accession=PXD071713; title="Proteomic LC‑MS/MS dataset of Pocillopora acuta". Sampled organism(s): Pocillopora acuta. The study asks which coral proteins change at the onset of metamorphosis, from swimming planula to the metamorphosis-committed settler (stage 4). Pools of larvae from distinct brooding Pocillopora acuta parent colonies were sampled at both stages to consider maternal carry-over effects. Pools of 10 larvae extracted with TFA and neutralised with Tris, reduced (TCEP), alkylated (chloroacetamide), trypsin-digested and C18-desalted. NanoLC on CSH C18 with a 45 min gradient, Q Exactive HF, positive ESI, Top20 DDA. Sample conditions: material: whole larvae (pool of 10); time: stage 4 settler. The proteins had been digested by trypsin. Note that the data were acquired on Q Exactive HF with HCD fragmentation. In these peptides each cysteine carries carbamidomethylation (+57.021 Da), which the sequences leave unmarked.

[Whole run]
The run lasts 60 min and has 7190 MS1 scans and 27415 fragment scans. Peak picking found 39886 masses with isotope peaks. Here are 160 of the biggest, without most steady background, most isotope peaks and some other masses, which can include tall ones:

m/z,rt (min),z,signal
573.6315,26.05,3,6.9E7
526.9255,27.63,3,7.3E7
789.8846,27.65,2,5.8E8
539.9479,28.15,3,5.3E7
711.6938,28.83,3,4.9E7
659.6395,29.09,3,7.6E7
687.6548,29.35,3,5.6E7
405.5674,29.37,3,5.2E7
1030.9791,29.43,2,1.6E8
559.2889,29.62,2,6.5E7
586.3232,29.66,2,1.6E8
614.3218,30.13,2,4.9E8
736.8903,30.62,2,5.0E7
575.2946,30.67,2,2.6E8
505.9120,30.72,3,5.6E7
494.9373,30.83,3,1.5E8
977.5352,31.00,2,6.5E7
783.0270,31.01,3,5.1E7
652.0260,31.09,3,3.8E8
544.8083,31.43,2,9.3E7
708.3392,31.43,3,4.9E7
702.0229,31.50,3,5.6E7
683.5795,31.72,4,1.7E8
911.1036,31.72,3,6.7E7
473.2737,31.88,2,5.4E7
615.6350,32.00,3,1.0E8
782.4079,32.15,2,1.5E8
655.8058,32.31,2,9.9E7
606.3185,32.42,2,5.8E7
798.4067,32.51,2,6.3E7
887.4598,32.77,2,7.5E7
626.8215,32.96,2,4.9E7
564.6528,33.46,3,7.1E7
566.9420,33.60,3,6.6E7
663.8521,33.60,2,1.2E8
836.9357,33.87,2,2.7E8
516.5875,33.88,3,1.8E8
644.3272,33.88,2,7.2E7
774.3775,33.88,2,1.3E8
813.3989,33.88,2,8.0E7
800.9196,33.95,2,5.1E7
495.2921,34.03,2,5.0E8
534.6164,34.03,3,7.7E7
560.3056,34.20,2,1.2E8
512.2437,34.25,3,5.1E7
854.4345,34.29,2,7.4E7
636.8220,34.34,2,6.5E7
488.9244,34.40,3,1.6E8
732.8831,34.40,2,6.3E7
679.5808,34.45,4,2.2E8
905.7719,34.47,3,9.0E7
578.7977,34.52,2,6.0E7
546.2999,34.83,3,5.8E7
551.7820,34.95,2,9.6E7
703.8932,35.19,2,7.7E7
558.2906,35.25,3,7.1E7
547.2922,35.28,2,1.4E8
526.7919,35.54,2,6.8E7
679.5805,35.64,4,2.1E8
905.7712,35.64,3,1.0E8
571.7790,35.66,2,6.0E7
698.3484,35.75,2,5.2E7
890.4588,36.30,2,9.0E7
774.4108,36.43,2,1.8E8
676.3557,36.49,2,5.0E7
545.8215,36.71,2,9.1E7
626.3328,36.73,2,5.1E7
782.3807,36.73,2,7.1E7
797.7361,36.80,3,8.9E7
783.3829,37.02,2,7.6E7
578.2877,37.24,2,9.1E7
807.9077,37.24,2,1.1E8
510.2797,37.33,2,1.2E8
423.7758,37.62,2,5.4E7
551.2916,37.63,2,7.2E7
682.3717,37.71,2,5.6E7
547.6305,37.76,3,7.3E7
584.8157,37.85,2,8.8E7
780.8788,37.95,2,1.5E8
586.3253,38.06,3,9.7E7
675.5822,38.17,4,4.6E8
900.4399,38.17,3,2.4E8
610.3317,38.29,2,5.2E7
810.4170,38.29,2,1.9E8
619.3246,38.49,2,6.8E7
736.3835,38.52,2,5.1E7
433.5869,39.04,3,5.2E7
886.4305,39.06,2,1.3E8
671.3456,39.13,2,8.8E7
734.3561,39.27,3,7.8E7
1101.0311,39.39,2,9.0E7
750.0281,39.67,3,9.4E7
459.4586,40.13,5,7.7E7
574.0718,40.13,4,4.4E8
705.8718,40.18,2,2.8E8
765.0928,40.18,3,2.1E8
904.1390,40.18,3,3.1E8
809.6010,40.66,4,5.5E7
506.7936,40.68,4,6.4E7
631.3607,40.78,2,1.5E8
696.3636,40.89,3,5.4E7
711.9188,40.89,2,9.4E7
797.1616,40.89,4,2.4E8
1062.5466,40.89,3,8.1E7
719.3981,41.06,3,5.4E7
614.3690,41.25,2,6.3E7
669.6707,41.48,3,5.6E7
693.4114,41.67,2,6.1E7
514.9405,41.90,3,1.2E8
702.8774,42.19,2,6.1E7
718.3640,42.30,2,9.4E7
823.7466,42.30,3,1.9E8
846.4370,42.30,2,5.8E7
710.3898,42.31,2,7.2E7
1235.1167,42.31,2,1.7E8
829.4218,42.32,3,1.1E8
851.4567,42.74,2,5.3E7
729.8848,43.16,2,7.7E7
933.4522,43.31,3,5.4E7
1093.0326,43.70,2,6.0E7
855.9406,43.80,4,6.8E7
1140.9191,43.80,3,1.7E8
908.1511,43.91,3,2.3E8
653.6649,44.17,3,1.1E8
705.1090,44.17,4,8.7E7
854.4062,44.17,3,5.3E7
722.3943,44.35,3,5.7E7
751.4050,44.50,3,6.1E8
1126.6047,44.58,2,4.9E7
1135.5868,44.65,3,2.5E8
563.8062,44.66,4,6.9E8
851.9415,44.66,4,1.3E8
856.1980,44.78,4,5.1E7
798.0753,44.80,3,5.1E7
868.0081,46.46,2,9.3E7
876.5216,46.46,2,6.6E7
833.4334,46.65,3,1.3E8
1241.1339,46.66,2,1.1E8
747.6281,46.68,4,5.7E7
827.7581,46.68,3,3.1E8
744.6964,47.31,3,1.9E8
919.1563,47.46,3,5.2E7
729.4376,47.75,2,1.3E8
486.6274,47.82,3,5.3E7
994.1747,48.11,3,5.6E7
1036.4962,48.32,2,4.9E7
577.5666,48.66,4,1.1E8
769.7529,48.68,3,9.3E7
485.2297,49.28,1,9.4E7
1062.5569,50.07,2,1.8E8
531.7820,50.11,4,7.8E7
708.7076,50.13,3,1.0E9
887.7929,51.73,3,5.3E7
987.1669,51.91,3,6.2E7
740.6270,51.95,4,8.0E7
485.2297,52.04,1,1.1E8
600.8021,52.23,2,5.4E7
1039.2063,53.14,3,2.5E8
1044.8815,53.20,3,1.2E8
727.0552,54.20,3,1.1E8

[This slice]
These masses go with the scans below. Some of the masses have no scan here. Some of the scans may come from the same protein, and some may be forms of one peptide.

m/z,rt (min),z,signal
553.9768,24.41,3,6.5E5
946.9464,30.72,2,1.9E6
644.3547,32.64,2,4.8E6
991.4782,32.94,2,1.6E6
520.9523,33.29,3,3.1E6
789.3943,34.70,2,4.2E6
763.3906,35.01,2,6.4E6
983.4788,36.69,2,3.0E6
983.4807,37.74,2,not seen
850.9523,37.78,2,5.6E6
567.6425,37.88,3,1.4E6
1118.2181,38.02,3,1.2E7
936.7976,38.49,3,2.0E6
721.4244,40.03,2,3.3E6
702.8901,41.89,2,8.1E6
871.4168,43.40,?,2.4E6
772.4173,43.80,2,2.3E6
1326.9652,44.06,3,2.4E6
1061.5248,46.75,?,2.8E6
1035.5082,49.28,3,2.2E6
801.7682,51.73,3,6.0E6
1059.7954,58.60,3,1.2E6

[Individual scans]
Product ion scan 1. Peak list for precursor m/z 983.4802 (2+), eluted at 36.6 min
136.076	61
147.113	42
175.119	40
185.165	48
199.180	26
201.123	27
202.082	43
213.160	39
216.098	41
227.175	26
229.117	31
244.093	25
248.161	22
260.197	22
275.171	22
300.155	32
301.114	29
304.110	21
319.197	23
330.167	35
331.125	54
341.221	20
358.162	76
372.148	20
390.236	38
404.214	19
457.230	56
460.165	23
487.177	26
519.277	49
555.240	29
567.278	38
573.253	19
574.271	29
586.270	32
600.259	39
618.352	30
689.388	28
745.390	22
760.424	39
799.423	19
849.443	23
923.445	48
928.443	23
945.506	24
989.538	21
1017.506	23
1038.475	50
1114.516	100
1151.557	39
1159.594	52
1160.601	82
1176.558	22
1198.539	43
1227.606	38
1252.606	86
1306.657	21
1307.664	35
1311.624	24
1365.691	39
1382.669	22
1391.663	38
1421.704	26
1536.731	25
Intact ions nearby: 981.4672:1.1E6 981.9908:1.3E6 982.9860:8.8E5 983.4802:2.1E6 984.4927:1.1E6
Peak annotations: y(12)+ = 1252.606, Y immonium = 136.076, y(10)+ = 1038.475, y(9)+ = 923.445, y(1)+ = 147.113, y(11)+ = 1151.557, b(6)+ = 600.259, y(13)+ = 1365.691, y(5)+ = 567.278, internal TLD = 330.167, internal ADL = 300.155, b(3)+ = 301.114, b(5)+ = 487.177, internal GGE = 244.093, y(3)+ = 275.171, b(4)+ = 372.148, y(4)+ = 404.214
Candidate: DGQADLITLDGGEIYEAGK isolated at M+1 90%

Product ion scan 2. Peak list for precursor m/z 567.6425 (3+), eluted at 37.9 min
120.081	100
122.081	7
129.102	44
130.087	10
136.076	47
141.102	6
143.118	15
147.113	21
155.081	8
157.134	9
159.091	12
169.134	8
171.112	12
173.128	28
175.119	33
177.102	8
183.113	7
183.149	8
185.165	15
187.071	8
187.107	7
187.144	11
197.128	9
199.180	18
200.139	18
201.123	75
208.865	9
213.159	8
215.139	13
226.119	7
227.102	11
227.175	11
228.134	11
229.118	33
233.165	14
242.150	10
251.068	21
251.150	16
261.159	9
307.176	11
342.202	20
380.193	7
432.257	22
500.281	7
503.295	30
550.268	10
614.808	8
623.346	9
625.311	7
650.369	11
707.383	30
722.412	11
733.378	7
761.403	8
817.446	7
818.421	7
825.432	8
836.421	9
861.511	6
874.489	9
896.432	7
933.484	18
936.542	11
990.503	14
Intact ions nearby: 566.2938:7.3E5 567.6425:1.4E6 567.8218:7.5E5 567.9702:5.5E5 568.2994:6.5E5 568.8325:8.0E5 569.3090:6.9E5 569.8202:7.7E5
Peak annotations: F immonium = 120.081, a(2)+ = 201.123, b(2)+ = 229.118, y(1)+ = 175.119, y(5)+ = 503.295, y(7)+ = 707.383, y(4)+ = 432.257, b(3)+ = 342.202, y(9)+ = 933.484, internal IL-CO = 199.180, internal AV-CO = 143.118, y(10)+ = 990.503, internal AV = 171.112, y(6)+ = 650.369, internal PE = 227.102, internal IL = 227.175, internal LQ = 242.150, y(8)+ = 836.421, internal GP = 155.081, internal EG = 187.071, y(12)-H2O++ = 614.808, y(8)-H2O+ = 818.421
Candidate: DILLQQGPEGFASAVR 90%

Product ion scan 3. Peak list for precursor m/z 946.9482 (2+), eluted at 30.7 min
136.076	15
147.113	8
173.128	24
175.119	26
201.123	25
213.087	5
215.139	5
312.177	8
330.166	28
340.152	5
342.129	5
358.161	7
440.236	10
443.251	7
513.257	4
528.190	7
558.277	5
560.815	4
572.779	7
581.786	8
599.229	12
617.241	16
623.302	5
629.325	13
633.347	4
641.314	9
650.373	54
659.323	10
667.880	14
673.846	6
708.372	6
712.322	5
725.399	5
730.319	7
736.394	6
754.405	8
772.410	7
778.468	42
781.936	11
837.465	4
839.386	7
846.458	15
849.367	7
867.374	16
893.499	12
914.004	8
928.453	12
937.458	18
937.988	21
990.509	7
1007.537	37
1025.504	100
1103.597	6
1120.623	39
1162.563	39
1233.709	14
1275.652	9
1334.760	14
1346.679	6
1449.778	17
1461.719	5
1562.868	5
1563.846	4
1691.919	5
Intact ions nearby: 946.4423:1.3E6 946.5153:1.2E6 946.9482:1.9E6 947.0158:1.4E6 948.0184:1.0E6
Peak annotations: y(9)+ = 1025.504, y(10)+ = 1162.563, internal LSE = 330.166, y(1)+ = 175.119, internal LS = 201.123, internal LS-CO = 173.128, b(8)+ = 867.374, b(6)+ = 617.241, Y immonium = 136.076, y(11)-H2O++ = 629.325, y(8)+ = 928.453, b(6)-H2O+ = 599.229, y(11)+ = 1275.652, y(10)++ = 581.786, b(5)-H2O+ = 528.190, b(7)+ = 730.319, a(8)+ = 839.386, b(8)-H2O+ = 849.367, y(10)-H2O++ = 572.779, y(12)+ = 1346.679, y(6)+ = 708.372, y(12)++ = 673.846, b(3)-H2O+ = 342.129, b(2)-H2O+ = 213.087, b(7)-H2O+ = 712.322, y(13)+ = 1461.719, y(9)++ = 513.257
Candidate: ETEADAIHPGYGFLSER isolated at M+1 99%

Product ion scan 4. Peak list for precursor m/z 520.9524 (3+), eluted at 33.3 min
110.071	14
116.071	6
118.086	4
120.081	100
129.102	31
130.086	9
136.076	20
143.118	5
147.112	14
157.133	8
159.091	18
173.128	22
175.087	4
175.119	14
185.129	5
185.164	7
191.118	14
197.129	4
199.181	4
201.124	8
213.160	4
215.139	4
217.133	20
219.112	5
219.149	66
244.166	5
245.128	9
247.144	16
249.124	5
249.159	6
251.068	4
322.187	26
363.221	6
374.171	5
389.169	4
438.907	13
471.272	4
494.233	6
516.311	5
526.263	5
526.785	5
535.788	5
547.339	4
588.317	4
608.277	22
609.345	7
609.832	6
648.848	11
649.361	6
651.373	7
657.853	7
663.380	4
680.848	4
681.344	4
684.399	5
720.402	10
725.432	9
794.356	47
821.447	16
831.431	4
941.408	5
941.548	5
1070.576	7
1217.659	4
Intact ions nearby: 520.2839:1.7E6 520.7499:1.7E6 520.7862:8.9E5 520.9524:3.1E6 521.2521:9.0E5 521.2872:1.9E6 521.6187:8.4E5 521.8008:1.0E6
Peak annotations: F immonium = 120.081, a(2)+ = 219.149, y(1)-H2O+ = 129.102, b(2)+ = 247.144, y(1)+ = 147.112, H immonium = 110.071, y(12)+++ = 438.907, y(12)-H2O++ = 648.848, y(1)-NH3+ = 130.086, y(10)+ = 1070.576, y(12)++ = 657.853, y(9)+ = 941.548, internal PFE = 374.171, y(6)+ = 684.399, y(10)-H2O++ = 526.785, y(10)++ = 535.788, y(9)++ = 471.272, y(5)+ = 547.339, y(11)+ = 1217.659, y(4)-NH3++ = 215.139
Candidate: FVPFESGIHTISVK 99%
Looks chimeric with: AFTGFIVER, 2+, precursor 520.28. Ions: y(1)+ = 175.119, b(2)+ = 219.112, y(4)+ = 516.311, y(5)+ = 663.380, y(6)+ = 720.402, y(7)+ = 821.447

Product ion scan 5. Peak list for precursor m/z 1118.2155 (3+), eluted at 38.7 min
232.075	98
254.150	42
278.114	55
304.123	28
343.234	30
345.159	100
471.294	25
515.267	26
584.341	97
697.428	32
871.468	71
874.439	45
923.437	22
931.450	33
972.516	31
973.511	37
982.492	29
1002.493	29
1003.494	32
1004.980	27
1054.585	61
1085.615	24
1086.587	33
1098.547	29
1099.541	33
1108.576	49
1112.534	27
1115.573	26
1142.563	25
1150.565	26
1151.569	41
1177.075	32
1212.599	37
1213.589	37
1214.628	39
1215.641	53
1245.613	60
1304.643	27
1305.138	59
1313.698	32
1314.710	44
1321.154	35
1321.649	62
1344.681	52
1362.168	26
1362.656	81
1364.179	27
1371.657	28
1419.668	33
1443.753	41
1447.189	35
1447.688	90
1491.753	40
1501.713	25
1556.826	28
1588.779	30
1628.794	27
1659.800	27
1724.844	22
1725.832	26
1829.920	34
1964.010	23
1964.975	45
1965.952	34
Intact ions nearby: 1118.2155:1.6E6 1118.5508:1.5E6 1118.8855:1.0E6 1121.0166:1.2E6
Peak annotations: y(6)+ = 584.341, y(25)-H2O++ = 1362.656, y(24)++ 13C = 1321.649, y(12)+ = 1245.613, b(2)+ = 278.114, y(13)+ = 1344.681, y(21)++ = 1151.569, y(14)+ = 1491.753, b(21)++ = 1213.589, y(24)++ = 1321.154, b(16)++ = 931.450, y(11)+ 13C = 1099.541, y(7)+ = 697.428, y(3)+ = 343.234, y(11)+ = 1098.547, y(25)++ = 1371.657, prec-NH3+++ = 1112.534, y(15)+ = 1628.794, b(17)++ = 1004.980, y(21)-H2O++ = 1142.563, b(15)+ = 1724.844, b(8)+ = 923.437
Candidate: YNVSFTPNKPGEYNIHFVFNGDDIPGSPVK 90%

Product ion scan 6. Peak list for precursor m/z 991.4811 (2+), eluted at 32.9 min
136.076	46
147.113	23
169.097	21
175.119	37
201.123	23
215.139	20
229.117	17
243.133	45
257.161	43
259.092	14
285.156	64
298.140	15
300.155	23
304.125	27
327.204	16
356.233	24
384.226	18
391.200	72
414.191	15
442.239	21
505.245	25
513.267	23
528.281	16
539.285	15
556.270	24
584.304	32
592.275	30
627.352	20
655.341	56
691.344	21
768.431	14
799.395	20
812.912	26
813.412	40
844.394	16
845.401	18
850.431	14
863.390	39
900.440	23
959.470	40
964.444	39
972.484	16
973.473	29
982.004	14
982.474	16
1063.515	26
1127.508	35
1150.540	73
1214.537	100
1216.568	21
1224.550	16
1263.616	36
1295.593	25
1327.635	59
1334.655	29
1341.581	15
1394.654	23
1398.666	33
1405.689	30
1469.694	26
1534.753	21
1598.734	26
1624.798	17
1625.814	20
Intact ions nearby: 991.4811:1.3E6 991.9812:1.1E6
Peak annotations: y(11)+ = 1214.537, y(11)-CH4SO+ = 1150.540, y(3)+ = 391.200, b(4)+ = 285.156, y(12)+ = 1327.635, b(8)+ = 655.341, Y immonium = 136.076, a(4)+ = 257.161, y(8)+ = 863.390, y(9)+ = 964.444, y(12)-CH4SO+ = 1263.616, y(10)+ = 1127.508, y(13)+ = 1398.666, b(7)+ = 584.304, y(14)-CH4SO+ = 1405.689, y(5)+ = 592.275, y(13)-CH4SO+ = 1334.655, y(14)+ = 1469.694, y(15)+ = 1598.734, y(4)+ = 505.245, b(6)+ = 513.267, internal VEA = 300.155, y(1)+ = 147.113, internal IS = 201.123, y(9)-CH4SO+ = 900.440, y(6)+ = 691.344, y(8)-CH4SO+ = 799.395, b(5)+ = 384.226, internal VE = 229.117, prec-H2O++ = 982.474, y(3)-CH4SO+ = 327.204, y(5)-CH4SO+ = 528.281, b(9)+ = 768.431
Candidate: AGGVVEAAISYTGDVSNPM[+15.9949]K 99%

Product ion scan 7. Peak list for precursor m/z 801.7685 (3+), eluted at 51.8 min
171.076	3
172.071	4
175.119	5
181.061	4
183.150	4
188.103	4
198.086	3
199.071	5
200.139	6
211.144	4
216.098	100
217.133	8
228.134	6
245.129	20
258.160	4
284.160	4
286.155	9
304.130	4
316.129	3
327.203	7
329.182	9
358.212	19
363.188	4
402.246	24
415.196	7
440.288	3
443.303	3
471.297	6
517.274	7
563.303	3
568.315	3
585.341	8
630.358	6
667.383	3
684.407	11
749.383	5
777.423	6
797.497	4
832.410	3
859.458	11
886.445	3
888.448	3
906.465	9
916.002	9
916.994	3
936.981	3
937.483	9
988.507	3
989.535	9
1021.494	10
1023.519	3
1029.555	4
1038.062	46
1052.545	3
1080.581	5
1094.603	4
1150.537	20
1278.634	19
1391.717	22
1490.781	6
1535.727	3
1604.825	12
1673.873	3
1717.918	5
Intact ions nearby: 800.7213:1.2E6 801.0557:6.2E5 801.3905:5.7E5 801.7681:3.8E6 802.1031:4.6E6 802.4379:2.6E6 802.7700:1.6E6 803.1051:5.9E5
Peak annotations: b(2)+ = 216.098, y(18)++ = 1038.062, y(4)+ = 402.246, y(12)+ = 1391.717, internal PF = 245.129, y(10)+ = 1150.537, y(11)+ = 1278.634, internal IPF = 358.212, y(14)+ = 1604.825, y(15)++ = 859.458, internal PFIINV = 684.407, y(9)+ = 1021.494, y(17)++ = 989.535, y(8)+ = 906.465, b(3)+ = 329.182, y(16)++ = 916.002, internal PF-CO = 217.133, internal PFIIN = 585.341, y(5)+ = 517.274, internal INV = 327.203, y(7)+ = 777.423, internal IPFI = 471.297, internal NI = 228.134, y(6)+ = 630.358, internal NI-CO = 200.139, y(13)+ = 1490.781, y(15)+ = 1717.918, y(1)+ = 175.119, b(2)-NH3+ = 199.071, y(18)-NH3++ = 1029.555, a(2)+ = 188.103, internal IP = 211.144, y(19)++ = 1094.603, internal IP-CO = 183.150, internal IINV = 440.288, b(2)-H2O+ = 198.086
Candidate: TNIPFIINVLKEDEFLDGAVR 99%

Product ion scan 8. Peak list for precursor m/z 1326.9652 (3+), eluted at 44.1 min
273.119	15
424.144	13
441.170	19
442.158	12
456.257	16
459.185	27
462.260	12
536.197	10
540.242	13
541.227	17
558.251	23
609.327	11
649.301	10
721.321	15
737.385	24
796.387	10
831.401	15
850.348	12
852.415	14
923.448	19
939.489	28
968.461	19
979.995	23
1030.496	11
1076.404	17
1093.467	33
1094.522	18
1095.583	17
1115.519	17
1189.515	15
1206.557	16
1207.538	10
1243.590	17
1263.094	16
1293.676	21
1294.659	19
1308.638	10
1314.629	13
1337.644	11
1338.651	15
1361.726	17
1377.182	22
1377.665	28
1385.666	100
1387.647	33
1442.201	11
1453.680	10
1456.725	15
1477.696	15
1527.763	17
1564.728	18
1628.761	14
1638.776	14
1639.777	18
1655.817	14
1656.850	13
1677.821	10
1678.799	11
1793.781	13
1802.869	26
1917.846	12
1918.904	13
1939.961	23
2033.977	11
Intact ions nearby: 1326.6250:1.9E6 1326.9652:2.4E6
Peak annotations: y(25)++ = 1385.666, b(5)+ = 459.185, y(16)+ = 1802.869, y(6)+ = 737.385, b(6)+ = 558.251, y(17)+ = 1939.961, y(25)-NH3++ = 1377.182, y(12)+ = 1293.676, b(5)-H2O+ = 441.170, y(8)+ = 923.448, y(15)-NH3+ 13C = 1639.777, b(10)-NH3+ = 1076.404, b(6)-NH3+ = 541.227, y(14)+ = 1527.763, b(11)-NH3+ = 1189.515, y(13)+ = 1456.725, b(7)+ = 721.321, b(3)+ = 273.119, y(15)+ = 1655.817, y(7)+ = 852.415, y(15)-NH3+ = 1638.776, b(6)-H2O+ = 540.242, y(4)+ = 462.260, b(5)-NH3+ = 442.158, b(8)+ = 850.348, y(5)+ = 609.327, y(26)++ = 1442.201, internal YENE = 536.197, y(23)++ = 1308.638
Candidate: TGNADVYENEIPGGQYTNLHFQAYSLGLADQFTDVK isolated at M+3 70%; or TGNADVYEN[+0.9840]EIPGGQYTNLHFQAYSLGLADQFTDVK isolated at M+2 30%

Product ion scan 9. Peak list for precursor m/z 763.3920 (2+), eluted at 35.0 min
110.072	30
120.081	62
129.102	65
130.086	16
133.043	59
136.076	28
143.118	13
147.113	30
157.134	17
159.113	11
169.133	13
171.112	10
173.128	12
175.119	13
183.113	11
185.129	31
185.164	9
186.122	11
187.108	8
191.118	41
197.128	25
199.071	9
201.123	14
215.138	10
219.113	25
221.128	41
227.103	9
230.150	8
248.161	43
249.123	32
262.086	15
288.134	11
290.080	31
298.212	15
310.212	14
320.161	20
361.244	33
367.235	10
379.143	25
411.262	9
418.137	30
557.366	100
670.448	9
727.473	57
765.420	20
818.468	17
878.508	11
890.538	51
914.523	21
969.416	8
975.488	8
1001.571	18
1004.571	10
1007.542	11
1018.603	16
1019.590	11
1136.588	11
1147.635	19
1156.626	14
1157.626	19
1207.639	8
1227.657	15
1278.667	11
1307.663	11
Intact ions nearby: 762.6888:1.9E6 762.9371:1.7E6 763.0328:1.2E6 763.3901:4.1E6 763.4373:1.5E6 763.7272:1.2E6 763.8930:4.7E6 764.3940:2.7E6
Peak annotations: y(5)+ = 557.366, y(1)-H2O+ = 129.102, F immonium = 120.081, C(cam) immonium = 133.043, y(7)+ = 727.473, y(8)+ = 890.538, y(2)+ = 248.161, a(2)+ = 191.118, y(3)+ = 361.244, internal CE = 290.080, y(1)+ = 147.113, internal CEQ = 418.137, Y immonium = 136.076, b(2)+ = 219.113, internal PV = 197.128, b(3)+ = 379.143, y(10)+ = 1147.635, y(9)-NH3+ = 1001.571, y(1)-NH3+ = 130.086, y(9)+ = 1018.603, internal CE-CO = 262.086, internal LPV = 310.212, internal PV-CO = 169.133, internal GL-CO = 143.118, y(11)+ = 1307.663, internal GL = 171.112, internal IT = 215.138, internal GLPV = 367.235, y(6)+ = 670.448, internal PVIT = 411.262, b(8)+ = 969.416, y(2)-H2O+ = 230.150
Candidate: AFCEQYGLPVITK 99%

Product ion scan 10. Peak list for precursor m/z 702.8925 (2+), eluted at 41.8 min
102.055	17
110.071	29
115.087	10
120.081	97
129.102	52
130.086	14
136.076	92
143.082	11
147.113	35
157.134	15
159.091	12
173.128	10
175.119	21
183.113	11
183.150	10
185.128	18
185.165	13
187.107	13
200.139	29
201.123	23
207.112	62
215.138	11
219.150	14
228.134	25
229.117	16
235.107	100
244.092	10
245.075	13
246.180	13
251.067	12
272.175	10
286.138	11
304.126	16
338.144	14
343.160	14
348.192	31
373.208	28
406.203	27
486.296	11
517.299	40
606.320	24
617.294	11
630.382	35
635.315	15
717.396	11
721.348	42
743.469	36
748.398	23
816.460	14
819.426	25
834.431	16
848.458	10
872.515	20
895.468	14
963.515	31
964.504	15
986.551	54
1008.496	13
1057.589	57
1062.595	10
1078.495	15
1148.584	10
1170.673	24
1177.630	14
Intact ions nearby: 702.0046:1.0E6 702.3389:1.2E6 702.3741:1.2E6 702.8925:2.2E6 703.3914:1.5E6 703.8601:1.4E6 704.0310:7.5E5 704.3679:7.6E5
Peak annotations: b(2)+ = 235.107, Y immonium = 136.076, a(2)+ = 207.112, y(10)+ = 1057.589, y(9)+ = 986.551, y(1)-H2O+ = 129.102, y(5)+ = 517.299, y(7)+ = 743.469, y(1)+ = 147.113, y(6)+ = 630.382, b(3)+ = 348.192, y(11)+ = 1170.673, y(8)+ = 872.515, E immonium = 102.055, y(1)-NH3+ = 130.086, y(2)+ = 246.180, internal LGD = 286.138
Candidate: YALANELLGDVVK 99%

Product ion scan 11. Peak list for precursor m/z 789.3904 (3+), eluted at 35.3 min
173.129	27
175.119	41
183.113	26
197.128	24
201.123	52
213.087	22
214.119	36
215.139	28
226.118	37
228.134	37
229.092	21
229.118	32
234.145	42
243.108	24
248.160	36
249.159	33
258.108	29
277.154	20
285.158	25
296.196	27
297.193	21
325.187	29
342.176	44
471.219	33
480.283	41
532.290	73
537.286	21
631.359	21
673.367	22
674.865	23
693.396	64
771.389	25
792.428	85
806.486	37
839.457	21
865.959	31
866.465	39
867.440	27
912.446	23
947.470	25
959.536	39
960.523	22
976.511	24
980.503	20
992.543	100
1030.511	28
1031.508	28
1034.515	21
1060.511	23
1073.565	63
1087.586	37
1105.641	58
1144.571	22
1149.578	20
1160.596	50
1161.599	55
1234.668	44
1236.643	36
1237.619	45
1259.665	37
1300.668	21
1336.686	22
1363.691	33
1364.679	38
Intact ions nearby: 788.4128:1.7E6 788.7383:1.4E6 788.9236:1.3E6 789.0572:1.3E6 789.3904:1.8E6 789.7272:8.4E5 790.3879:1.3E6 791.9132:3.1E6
Peak annotations: y(15)++ = 792.428, y(9)+ = 1073.565, y(10)+ 13C = 1161.599, a(2)+ = 201.123, y(10)+ = 1160.596, y(16)++ 13C = 866.465, internal GAV = 228.134, internal PGA = 226.118, y(11)+ = 1259.665, y(2)+ = 248.160, b(2)+ = 229.118, y(16)++ = 865.959, internal PGAV = 325.187, y(19)-NH3++ = 1031.508, y(8)+ = 976.511, y(7)+ = 839.457, y(9)++ = 537.286
Candidate: LDGNSM[+15.9949]FPGAVVSPHYDSLLTK isolated at M+2 85%

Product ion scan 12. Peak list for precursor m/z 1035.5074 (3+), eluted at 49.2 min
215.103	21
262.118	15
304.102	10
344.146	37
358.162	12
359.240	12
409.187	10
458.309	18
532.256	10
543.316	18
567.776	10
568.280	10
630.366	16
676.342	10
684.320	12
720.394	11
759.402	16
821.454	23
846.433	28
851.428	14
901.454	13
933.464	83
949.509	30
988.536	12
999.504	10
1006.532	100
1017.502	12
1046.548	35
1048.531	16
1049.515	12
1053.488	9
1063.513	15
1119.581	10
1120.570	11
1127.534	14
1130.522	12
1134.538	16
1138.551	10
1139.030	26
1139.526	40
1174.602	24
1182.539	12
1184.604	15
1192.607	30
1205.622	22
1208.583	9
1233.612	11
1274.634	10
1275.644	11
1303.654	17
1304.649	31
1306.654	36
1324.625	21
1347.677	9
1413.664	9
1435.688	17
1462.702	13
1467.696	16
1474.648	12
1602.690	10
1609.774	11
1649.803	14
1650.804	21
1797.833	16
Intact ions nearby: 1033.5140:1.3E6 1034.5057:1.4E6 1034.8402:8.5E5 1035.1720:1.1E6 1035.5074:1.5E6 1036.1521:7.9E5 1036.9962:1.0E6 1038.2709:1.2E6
Peak annotations: y(10)+ = 1006.532, y(12)+ = 1306.654, b(12)+ = 1304.649, y(9)+ = 949.509, y(11)+ = 1192.607, y(11)-H2O+ = 1174.602, y(7)+ = 821.454, b(15)-NH3+ = 1650.804, y(4)+ = 458.309, y(13)+ = 1435.688, b(9)+ = 1048.531, b(13)+ = 1467.696, b(15)-H2O+ = 1649.803, b(8)+ = 901.454, y(10)-H2O+ = 988.536, y(3)+ = 359.240, b(11)+ = 1233.612, y(6)+ = 720.394, b(10)+ = 1119.581
Candidate: VAPFVSHYFANAYSLENWGGATFDVALR isolated at M+2 99%

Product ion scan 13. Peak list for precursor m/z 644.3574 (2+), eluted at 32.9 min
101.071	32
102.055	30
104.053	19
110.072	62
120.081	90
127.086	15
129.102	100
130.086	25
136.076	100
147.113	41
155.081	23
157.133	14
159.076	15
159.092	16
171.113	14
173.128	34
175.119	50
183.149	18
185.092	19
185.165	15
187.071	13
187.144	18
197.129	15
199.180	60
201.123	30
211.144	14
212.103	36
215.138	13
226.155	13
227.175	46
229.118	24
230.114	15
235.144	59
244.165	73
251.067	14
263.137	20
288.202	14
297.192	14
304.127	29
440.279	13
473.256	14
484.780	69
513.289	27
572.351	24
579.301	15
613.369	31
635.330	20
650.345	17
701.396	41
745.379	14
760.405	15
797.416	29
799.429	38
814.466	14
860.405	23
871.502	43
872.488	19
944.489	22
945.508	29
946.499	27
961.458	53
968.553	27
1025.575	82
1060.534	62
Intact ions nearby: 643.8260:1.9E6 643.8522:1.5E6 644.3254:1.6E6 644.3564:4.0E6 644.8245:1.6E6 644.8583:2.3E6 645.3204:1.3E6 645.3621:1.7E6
Peak annotations: Y immonium = 136.076, y(10)+ = 1025.575, y(9)++ = 484.780, a(2)+ = 235.144, y(1)+ = 175.119, y(8)+ = 871.502, y(6)+ = 701.396, internal GPG = 212.103, E immonium = 102.055, y(9)+ = 968.553, y(10)++ = 513.289, y(5)+ = 572.351, b(2)+ = 263.137, y(2)+ = 288.202, y(7)+ = 814.466
Candidate: VYGPGLENGLLR 99%

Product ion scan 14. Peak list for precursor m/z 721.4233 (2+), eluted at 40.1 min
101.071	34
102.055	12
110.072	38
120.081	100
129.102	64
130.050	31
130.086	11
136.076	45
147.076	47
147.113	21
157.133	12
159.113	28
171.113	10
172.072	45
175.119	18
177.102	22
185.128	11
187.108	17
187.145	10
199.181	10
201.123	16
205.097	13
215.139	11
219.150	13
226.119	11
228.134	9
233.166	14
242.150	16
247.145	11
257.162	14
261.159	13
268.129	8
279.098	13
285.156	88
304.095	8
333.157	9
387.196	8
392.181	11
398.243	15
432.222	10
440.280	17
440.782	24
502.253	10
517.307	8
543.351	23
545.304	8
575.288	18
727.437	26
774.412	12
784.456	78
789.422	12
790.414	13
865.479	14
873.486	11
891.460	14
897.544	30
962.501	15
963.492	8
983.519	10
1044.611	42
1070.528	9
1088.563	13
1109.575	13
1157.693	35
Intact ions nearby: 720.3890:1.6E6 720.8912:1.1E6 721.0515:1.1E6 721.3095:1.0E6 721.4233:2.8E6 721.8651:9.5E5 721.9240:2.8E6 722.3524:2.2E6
Peak annotations: F immonium = 120.081, b(3)+ = 285.156, y(8)+ = 784.456, y(1)-H2O+ = 129.102, b(2)+ = 172.072, y(10)+ = 1044.611, y(11)+ = 1157.693, y(9)+ = 897.544, y(7)+ = 727.437, y(5)+ = 543.351, y(1)+ = 147.113, b(4)+ = 398.243, a(3)+ = 257.162, y(1)-NH3+ = 130.086, b(3)-NH3+ = 268.129, b(5)+ = 545.304
Candidate: NGIIFIGPSPSIVK 99%

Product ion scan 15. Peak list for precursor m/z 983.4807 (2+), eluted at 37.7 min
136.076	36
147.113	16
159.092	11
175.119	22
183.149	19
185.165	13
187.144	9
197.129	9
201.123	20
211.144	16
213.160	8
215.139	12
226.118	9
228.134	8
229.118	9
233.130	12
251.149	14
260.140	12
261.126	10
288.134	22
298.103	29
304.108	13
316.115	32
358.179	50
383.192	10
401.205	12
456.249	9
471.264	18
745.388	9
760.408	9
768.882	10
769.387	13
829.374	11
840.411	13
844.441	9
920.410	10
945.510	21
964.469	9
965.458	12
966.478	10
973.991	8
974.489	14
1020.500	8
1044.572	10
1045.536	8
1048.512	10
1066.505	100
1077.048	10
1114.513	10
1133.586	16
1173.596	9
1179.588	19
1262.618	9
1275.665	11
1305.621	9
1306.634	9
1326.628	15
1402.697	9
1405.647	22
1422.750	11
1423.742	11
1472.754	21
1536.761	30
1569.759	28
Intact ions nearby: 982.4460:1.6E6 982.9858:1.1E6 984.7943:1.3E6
Peak annotations: y(10)+ = 1066.505, internal PIM[+15.9949] = 358.179, Y immonium = 136.076, b(3)+ = 316.115, y(14)+ = 1536.761, b(3)-H2O+ = 298.103, y(11)+ = 1179.588, internal IPIM[+15.9949] = 471.264, y(1)+ = 147.113, y(12)+ = 1326.628, y(8)+ = 840.411, y(14)++ 13C = 769.387, y(14)++ = 768.882
Candidate: EADIPIM[+15.9949]IPEGSSADYLK isolated at M+1 90%

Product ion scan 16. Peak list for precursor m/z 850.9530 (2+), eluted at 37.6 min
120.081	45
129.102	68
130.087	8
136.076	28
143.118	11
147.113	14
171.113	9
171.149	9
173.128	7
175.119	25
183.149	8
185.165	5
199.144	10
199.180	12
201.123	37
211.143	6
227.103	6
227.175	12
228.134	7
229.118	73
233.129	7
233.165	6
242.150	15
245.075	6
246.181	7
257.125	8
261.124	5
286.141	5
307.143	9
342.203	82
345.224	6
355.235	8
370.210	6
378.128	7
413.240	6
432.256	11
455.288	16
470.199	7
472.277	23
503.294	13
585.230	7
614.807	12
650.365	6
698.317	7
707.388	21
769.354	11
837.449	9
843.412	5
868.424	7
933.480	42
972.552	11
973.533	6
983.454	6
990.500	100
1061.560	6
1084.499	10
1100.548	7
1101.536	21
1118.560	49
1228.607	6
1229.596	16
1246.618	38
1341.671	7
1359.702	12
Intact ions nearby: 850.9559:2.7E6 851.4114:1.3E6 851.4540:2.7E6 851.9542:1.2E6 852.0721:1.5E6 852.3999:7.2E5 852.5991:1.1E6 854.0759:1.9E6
The same neutral mass as scan 2, at another charge and at about the same time. Shared peaks include that scan's b(3)+, y(1)+, y(4)+, y(5)+, y(6)+, y(7)+, y(9)+ and y(10)+.
Peak annotations: y(10)+ = 990.500, b(3)+ = 342.203, b(2)+ = 229.118, y(11)+ = 1118.560, F immonium = 120.081, y(9)+ = 933.480, y(12)+ = 1246.618, a(2)+ = 201.123, y(1)+ = 175.119, y(7)+ = 707.388, y(11)-NH3+ = 1101.536, y(12)-NH3+ = 1229.596, b(4)+ = 455.288, internal LQ = 242.150, y(5)+ = 503.294, internal IL = 227.175, y(12)-H2O++ = 614.807, y(13)+ = 1359.702, internal IL-CO = 199.180, y(4)+ = 432.256, internal AV-CO = 143.118, internal AV = 171.113, internal QQ = 257.125, internal LLQ = 355.235, y(11)-H2O+ = 1100.548, internal PE = 227.103, y(6)+ = 650.365, y(12)-H2O+ = 1228.607, y(3)+ = 345.224, internal LQQ = 370.210
Candidate: DILLQQGPEGFASAVR 99%

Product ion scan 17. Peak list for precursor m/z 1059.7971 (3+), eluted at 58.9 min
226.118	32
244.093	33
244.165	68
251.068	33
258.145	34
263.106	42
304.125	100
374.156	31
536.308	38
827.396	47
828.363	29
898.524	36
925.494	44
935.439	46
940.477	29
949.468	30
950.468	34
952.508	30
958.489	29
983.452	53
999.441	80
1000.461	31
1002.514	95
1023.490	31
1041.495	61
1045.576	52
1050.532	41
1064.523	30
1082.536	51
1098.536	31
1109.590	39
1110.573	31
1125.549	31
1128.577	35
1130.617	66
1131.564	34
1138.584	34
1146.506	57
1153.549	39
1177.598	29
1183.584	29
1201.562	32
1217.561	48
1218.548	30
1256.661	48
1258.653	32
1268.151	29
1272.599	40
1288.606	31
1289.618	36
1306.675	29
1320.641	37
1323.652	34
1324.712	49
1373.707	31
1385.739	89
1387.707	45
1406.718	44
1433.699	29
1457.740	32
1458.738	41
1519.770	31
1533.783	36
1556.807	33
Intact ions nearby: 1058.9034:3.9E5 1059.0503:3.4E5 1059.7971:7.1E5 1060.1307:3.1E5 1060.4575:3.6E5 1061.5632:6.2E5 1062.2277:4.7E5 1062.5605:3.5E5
Peak annotations: y(9)+ = 999.441, y(10)+ = 1146.506, y(11)+ = 1217.561, y(7)+ = 827.396, y(11)-CH4SO+ = 1153.549, y(4)+ = 536.308, y(12)+ 13C = 1289.618, y(2)-H2O+ = 258.145, y(12)+ = 1288.606
Candidate: MEDVEEFFNLASNEAYAAFGDGSM[+15.9949]FIEK 60%

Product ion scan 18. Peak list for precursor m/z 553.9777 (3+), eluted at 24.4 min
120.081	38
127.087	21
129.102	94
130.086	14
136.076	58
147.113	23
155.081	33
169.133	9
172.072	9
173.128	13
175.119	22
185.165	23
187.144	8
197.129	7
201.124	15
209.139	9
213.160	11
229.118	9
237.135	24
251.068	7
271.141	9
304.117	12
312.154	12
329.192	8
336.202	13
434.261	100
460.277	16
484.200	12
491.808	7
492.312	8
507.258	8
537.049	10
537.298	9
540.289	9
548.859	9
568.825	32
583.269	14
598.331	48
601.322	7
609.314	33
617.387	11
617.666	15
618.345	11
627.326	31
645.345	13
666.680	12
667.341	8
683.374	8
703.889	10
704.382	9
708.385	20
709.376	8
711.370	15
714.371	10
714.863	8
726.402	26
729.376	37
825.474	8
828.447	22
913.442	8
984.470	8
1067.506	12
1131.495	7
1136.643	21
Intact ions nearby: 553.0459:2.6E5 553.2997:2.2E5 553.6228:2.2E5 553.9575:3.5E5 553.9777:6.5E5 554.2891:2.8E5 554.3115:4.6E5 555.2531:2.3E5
Peak annotations: y(6)+ = 598.331, b(2)+ = 155.081, y(11)++ = 568.825, y(1)+ = 175.119, a(2)+ = 127.087, y(11)+ = 1136.643, y(14)++ = 703.889, y(3)+ = 329.192, b(6)-NH3+ = 507.258
Candidate: GPVGNVPVDVKPTAPGR 90%

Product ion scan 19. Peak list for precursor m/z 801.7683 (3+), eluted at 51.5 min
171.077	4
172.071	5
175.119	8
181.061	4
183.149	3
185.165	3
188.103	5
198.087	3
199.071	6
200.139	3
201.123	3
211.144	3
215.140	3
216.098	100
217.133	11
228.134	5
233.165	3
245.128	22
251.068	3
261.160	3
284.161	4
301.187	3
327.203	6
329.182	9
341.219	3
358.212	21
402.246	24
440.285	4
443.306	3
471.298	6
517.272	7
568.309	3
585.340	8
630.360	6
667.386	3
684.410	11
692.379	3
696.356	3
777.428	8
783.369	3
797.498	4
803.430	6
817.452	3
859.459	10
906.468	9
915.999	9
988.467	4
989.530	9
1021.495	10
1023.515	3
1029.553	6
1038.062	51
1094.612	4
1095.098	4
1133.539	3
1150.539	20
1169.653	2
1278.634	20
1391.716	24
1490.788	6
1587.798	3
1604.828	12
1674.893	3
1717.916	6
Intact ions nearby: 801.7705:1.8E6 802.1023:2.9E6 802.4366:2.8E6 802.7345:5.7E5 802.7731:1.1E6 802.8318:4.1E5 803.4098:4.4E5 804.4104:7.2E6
Same precursor as scan 7 and at about the same time. Shared peaks include scan 7's y(13)+, y(14)+, y(15)+, y(15)++, y(16)++, y(17)++, y(18)++ and y(19)++.
Peak annotations: b(2)+ = 216.098, y(18)++ = 1038.062, y(4)+ = 402.246, y(12)+ = 1391.716, internal PF = 245.128, internal IPF = 358.212, y(11)+ = 1278.634, y(10)+ = 1150.539, y(14)+ = 1604.828, internal PFIINV = 684.410, internal PF-CO = 217.133, y(9)+ = 1021.495, y(15)++ = 859.459, y(16)++ = 915.999, y(8)+ = 906.468, b(3)+ = 329.182, y(17)++ = 989.530, y(7)+ = 777.428, y(1)+ = 175.119, internal PFIIN = 585.340, y(5)+ = 517.272, internal IPFI = 471.298, internal INV = 327.203, y(13)+ = 1490.788, y(6)+ = 630.360, b(2)-NH3+ = 199.071, y(18)-NH3++ = 1029.553, y(15)+ = 1717.916, internal NI = 228.134, a(2)+ = 188.103, y(19)++ = 1094.612, internal IINV = 440.285, internal IP = 211.144, internal IP-CO = 183.149, internal NI-CO = 200.139, internal FI-CO = 233.165, y(18)+++ = 692.379, internal IIN = 341.219, internal FI = 261.160, y(12)++ = 696.356, a(3)+ = 301.187, b(2)-H2O+ = 198.087, y(14)-NH3+ = 1587.798
Candidate: TNIPFIINVLKEDEFLDGAVR 99%

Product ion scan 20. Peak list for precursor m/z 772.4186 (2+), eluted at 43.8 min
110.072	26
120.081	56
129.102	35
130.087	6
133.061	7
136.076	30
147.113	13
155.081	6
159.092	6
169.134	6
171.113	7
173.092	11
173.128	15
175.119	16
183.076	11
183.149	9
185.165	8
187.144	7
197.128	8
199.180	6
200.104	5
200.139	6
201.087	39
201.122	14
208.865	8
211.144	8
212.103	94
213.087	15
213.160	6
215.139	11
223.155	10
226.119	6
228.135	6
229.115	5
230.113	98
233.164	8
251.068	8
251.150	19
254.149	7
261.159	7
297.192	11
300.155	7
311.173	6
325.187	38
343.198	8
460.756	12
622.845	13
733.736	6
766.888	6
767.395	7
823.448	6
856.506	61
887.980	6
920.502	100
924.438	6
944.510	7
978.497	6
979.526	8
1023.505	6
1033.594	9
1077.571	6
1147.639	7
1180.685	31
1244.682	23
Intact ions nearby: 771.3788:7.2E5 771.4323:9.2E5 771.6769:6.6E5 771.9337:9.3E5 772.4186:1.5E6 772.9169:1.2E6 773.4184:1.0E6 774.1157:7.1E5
Peak annotations: y(7)+ = 920.502, y(7)-CH4SO+ = 856.506, F immonium = 120.081, b(2)+ = 201.087, internal PNI = 325.187, y(10)-CH4SO+ = 1180.685, y(10)+ = 1244.682, y(1)+ = 175.119, y(10)++ = 622.845, y(7)++ = 460.756, a(2)+ = 173.092, b(2)-H2O+ = 183.076, y(8)+ = 1033.594, b(3)+ = 300.155, y(9)+ = 1147.639, b(9)-H2O+ = 978.497, y(6)+ = 823.448, internal VPN = 311.173
Candidate: EAVPNIPFQM[+15.9949]LLR 99%

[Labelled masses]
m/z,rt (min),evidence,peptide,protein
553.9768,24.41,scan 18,GPVGNVPVDVKPTAPGR,Calponin-homology (CH) domain-containing protein (A0A3M6V4S7)
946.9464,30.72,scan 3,ETEADAIHPGYGFLSER isolated at M+1,Pyruvate carboxylase (A0A3M6THW2)
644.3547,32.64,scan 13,VYGPGLENGLLR,Calponin-homology (CH) domain-containing protein (A0A3M6V4S7)
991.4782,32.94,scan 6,AGGVVEAAISYTGDVSNPM[+15.9949]K,Pyruvate carboxylase (A0A3M6THW2)
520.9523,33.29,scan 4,FVPFESGIHTISVK,Calponin-homology (CH) domain-containing protein (A0A3M6V4S7)
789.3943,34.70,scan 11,LDGNSM[+15.9949]FPGAVVSPHYDSLLTK isolated at M+2,Pyruvate carboxylase (A0A3M6THW2)
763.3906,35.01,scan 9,AFCEQYGLPVITK,Pyruvate carboxylase (A0A3M6THW2)
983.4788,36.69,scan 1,DGQADLITLDGGEIYEAGK isolated at M+1,-
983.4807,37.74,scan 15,EADIPIM[+15.9949]IPEGSSADYLK isolated at M+1,Calponin-homology (CH) domain-containing protein (A0A3M6V4S7)
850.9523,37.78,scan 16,DILLQQGPEGFASAVR,Pyruvate carboxylase (A0A3M6THW2)
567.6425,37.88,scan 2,DILLQQGPEGFASAVR,Pyruvate carboxylase (A0A3M6THW2)
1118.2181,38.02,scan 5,YNVSFTPNKPGEYNIHFVFNGDDIPGSPVK,Calponin-homology (CH) domain-containing protein (A0A3M6V4S7)
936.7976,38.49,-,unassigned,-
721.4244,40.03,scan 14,NGIIFIGPSPSIVK,Pyruvate carboxylase (A0A3M6THW2)
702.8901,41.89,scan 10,YALANELLGDVVK,Pyruvate carboxylase (A0A3M6THW2)
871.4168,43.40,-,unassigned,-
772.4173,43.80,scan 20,EAVPNIPFQM[+15.9949]LLR,Pyruvate carboxylase (A0A3M6THW2)
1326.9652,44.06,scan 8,TGNADVYENEIPGGQYTNLHFQAYSLGLADQFTDVK isolated at M+3 (uncertain),Pyruvate carboxylase (A0A3M6THW2)
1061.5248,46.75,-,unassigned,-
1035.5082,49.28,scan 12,VAPFVSHYFANAYSLENWGGATFDVALR isolated at M+2,Pyruvate carboxylase (A0A3M6THW2)
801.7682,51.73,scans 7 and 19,TNIPFIINVLKEDEFLDGAVR,Pyruvate carboxylase (A0A3M6THW2)
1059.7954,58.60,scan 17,MEDVEEFFNLASNEAYAAFGDGSM[+15.9949]FIEK (uncertain),"Pyruvate carboxylase (A0A3M6THW2), if the peptide is right"

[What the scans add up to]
- Scans 2, 3, 6, 7, 8, 9, 10, 11, 12, 14, 16, 19 and 20: 11 peptides of Pyruvate carboxylase (pdam_00006528, A0A3M6THW2, Pocillopora damicornis). These scans cover residues 120-136, 146-159, 194-206, 392-413, 442-462, 536-551, 583-610, 625-637, 689-708, 849-884 and 887-899 of its 1173 residues. Scan 17 may belong here too.
- Scans 4, 5, 13, 15 and 18: 5 peptides of Calponin-homology (CH) domain-containing protein (pdam_00003464, A0A3M6V4S7, Pocillopora damicornis). These scans cover residues 339-352, 502-548, 1124-1141 and 1401-1412 of its 1514 residues.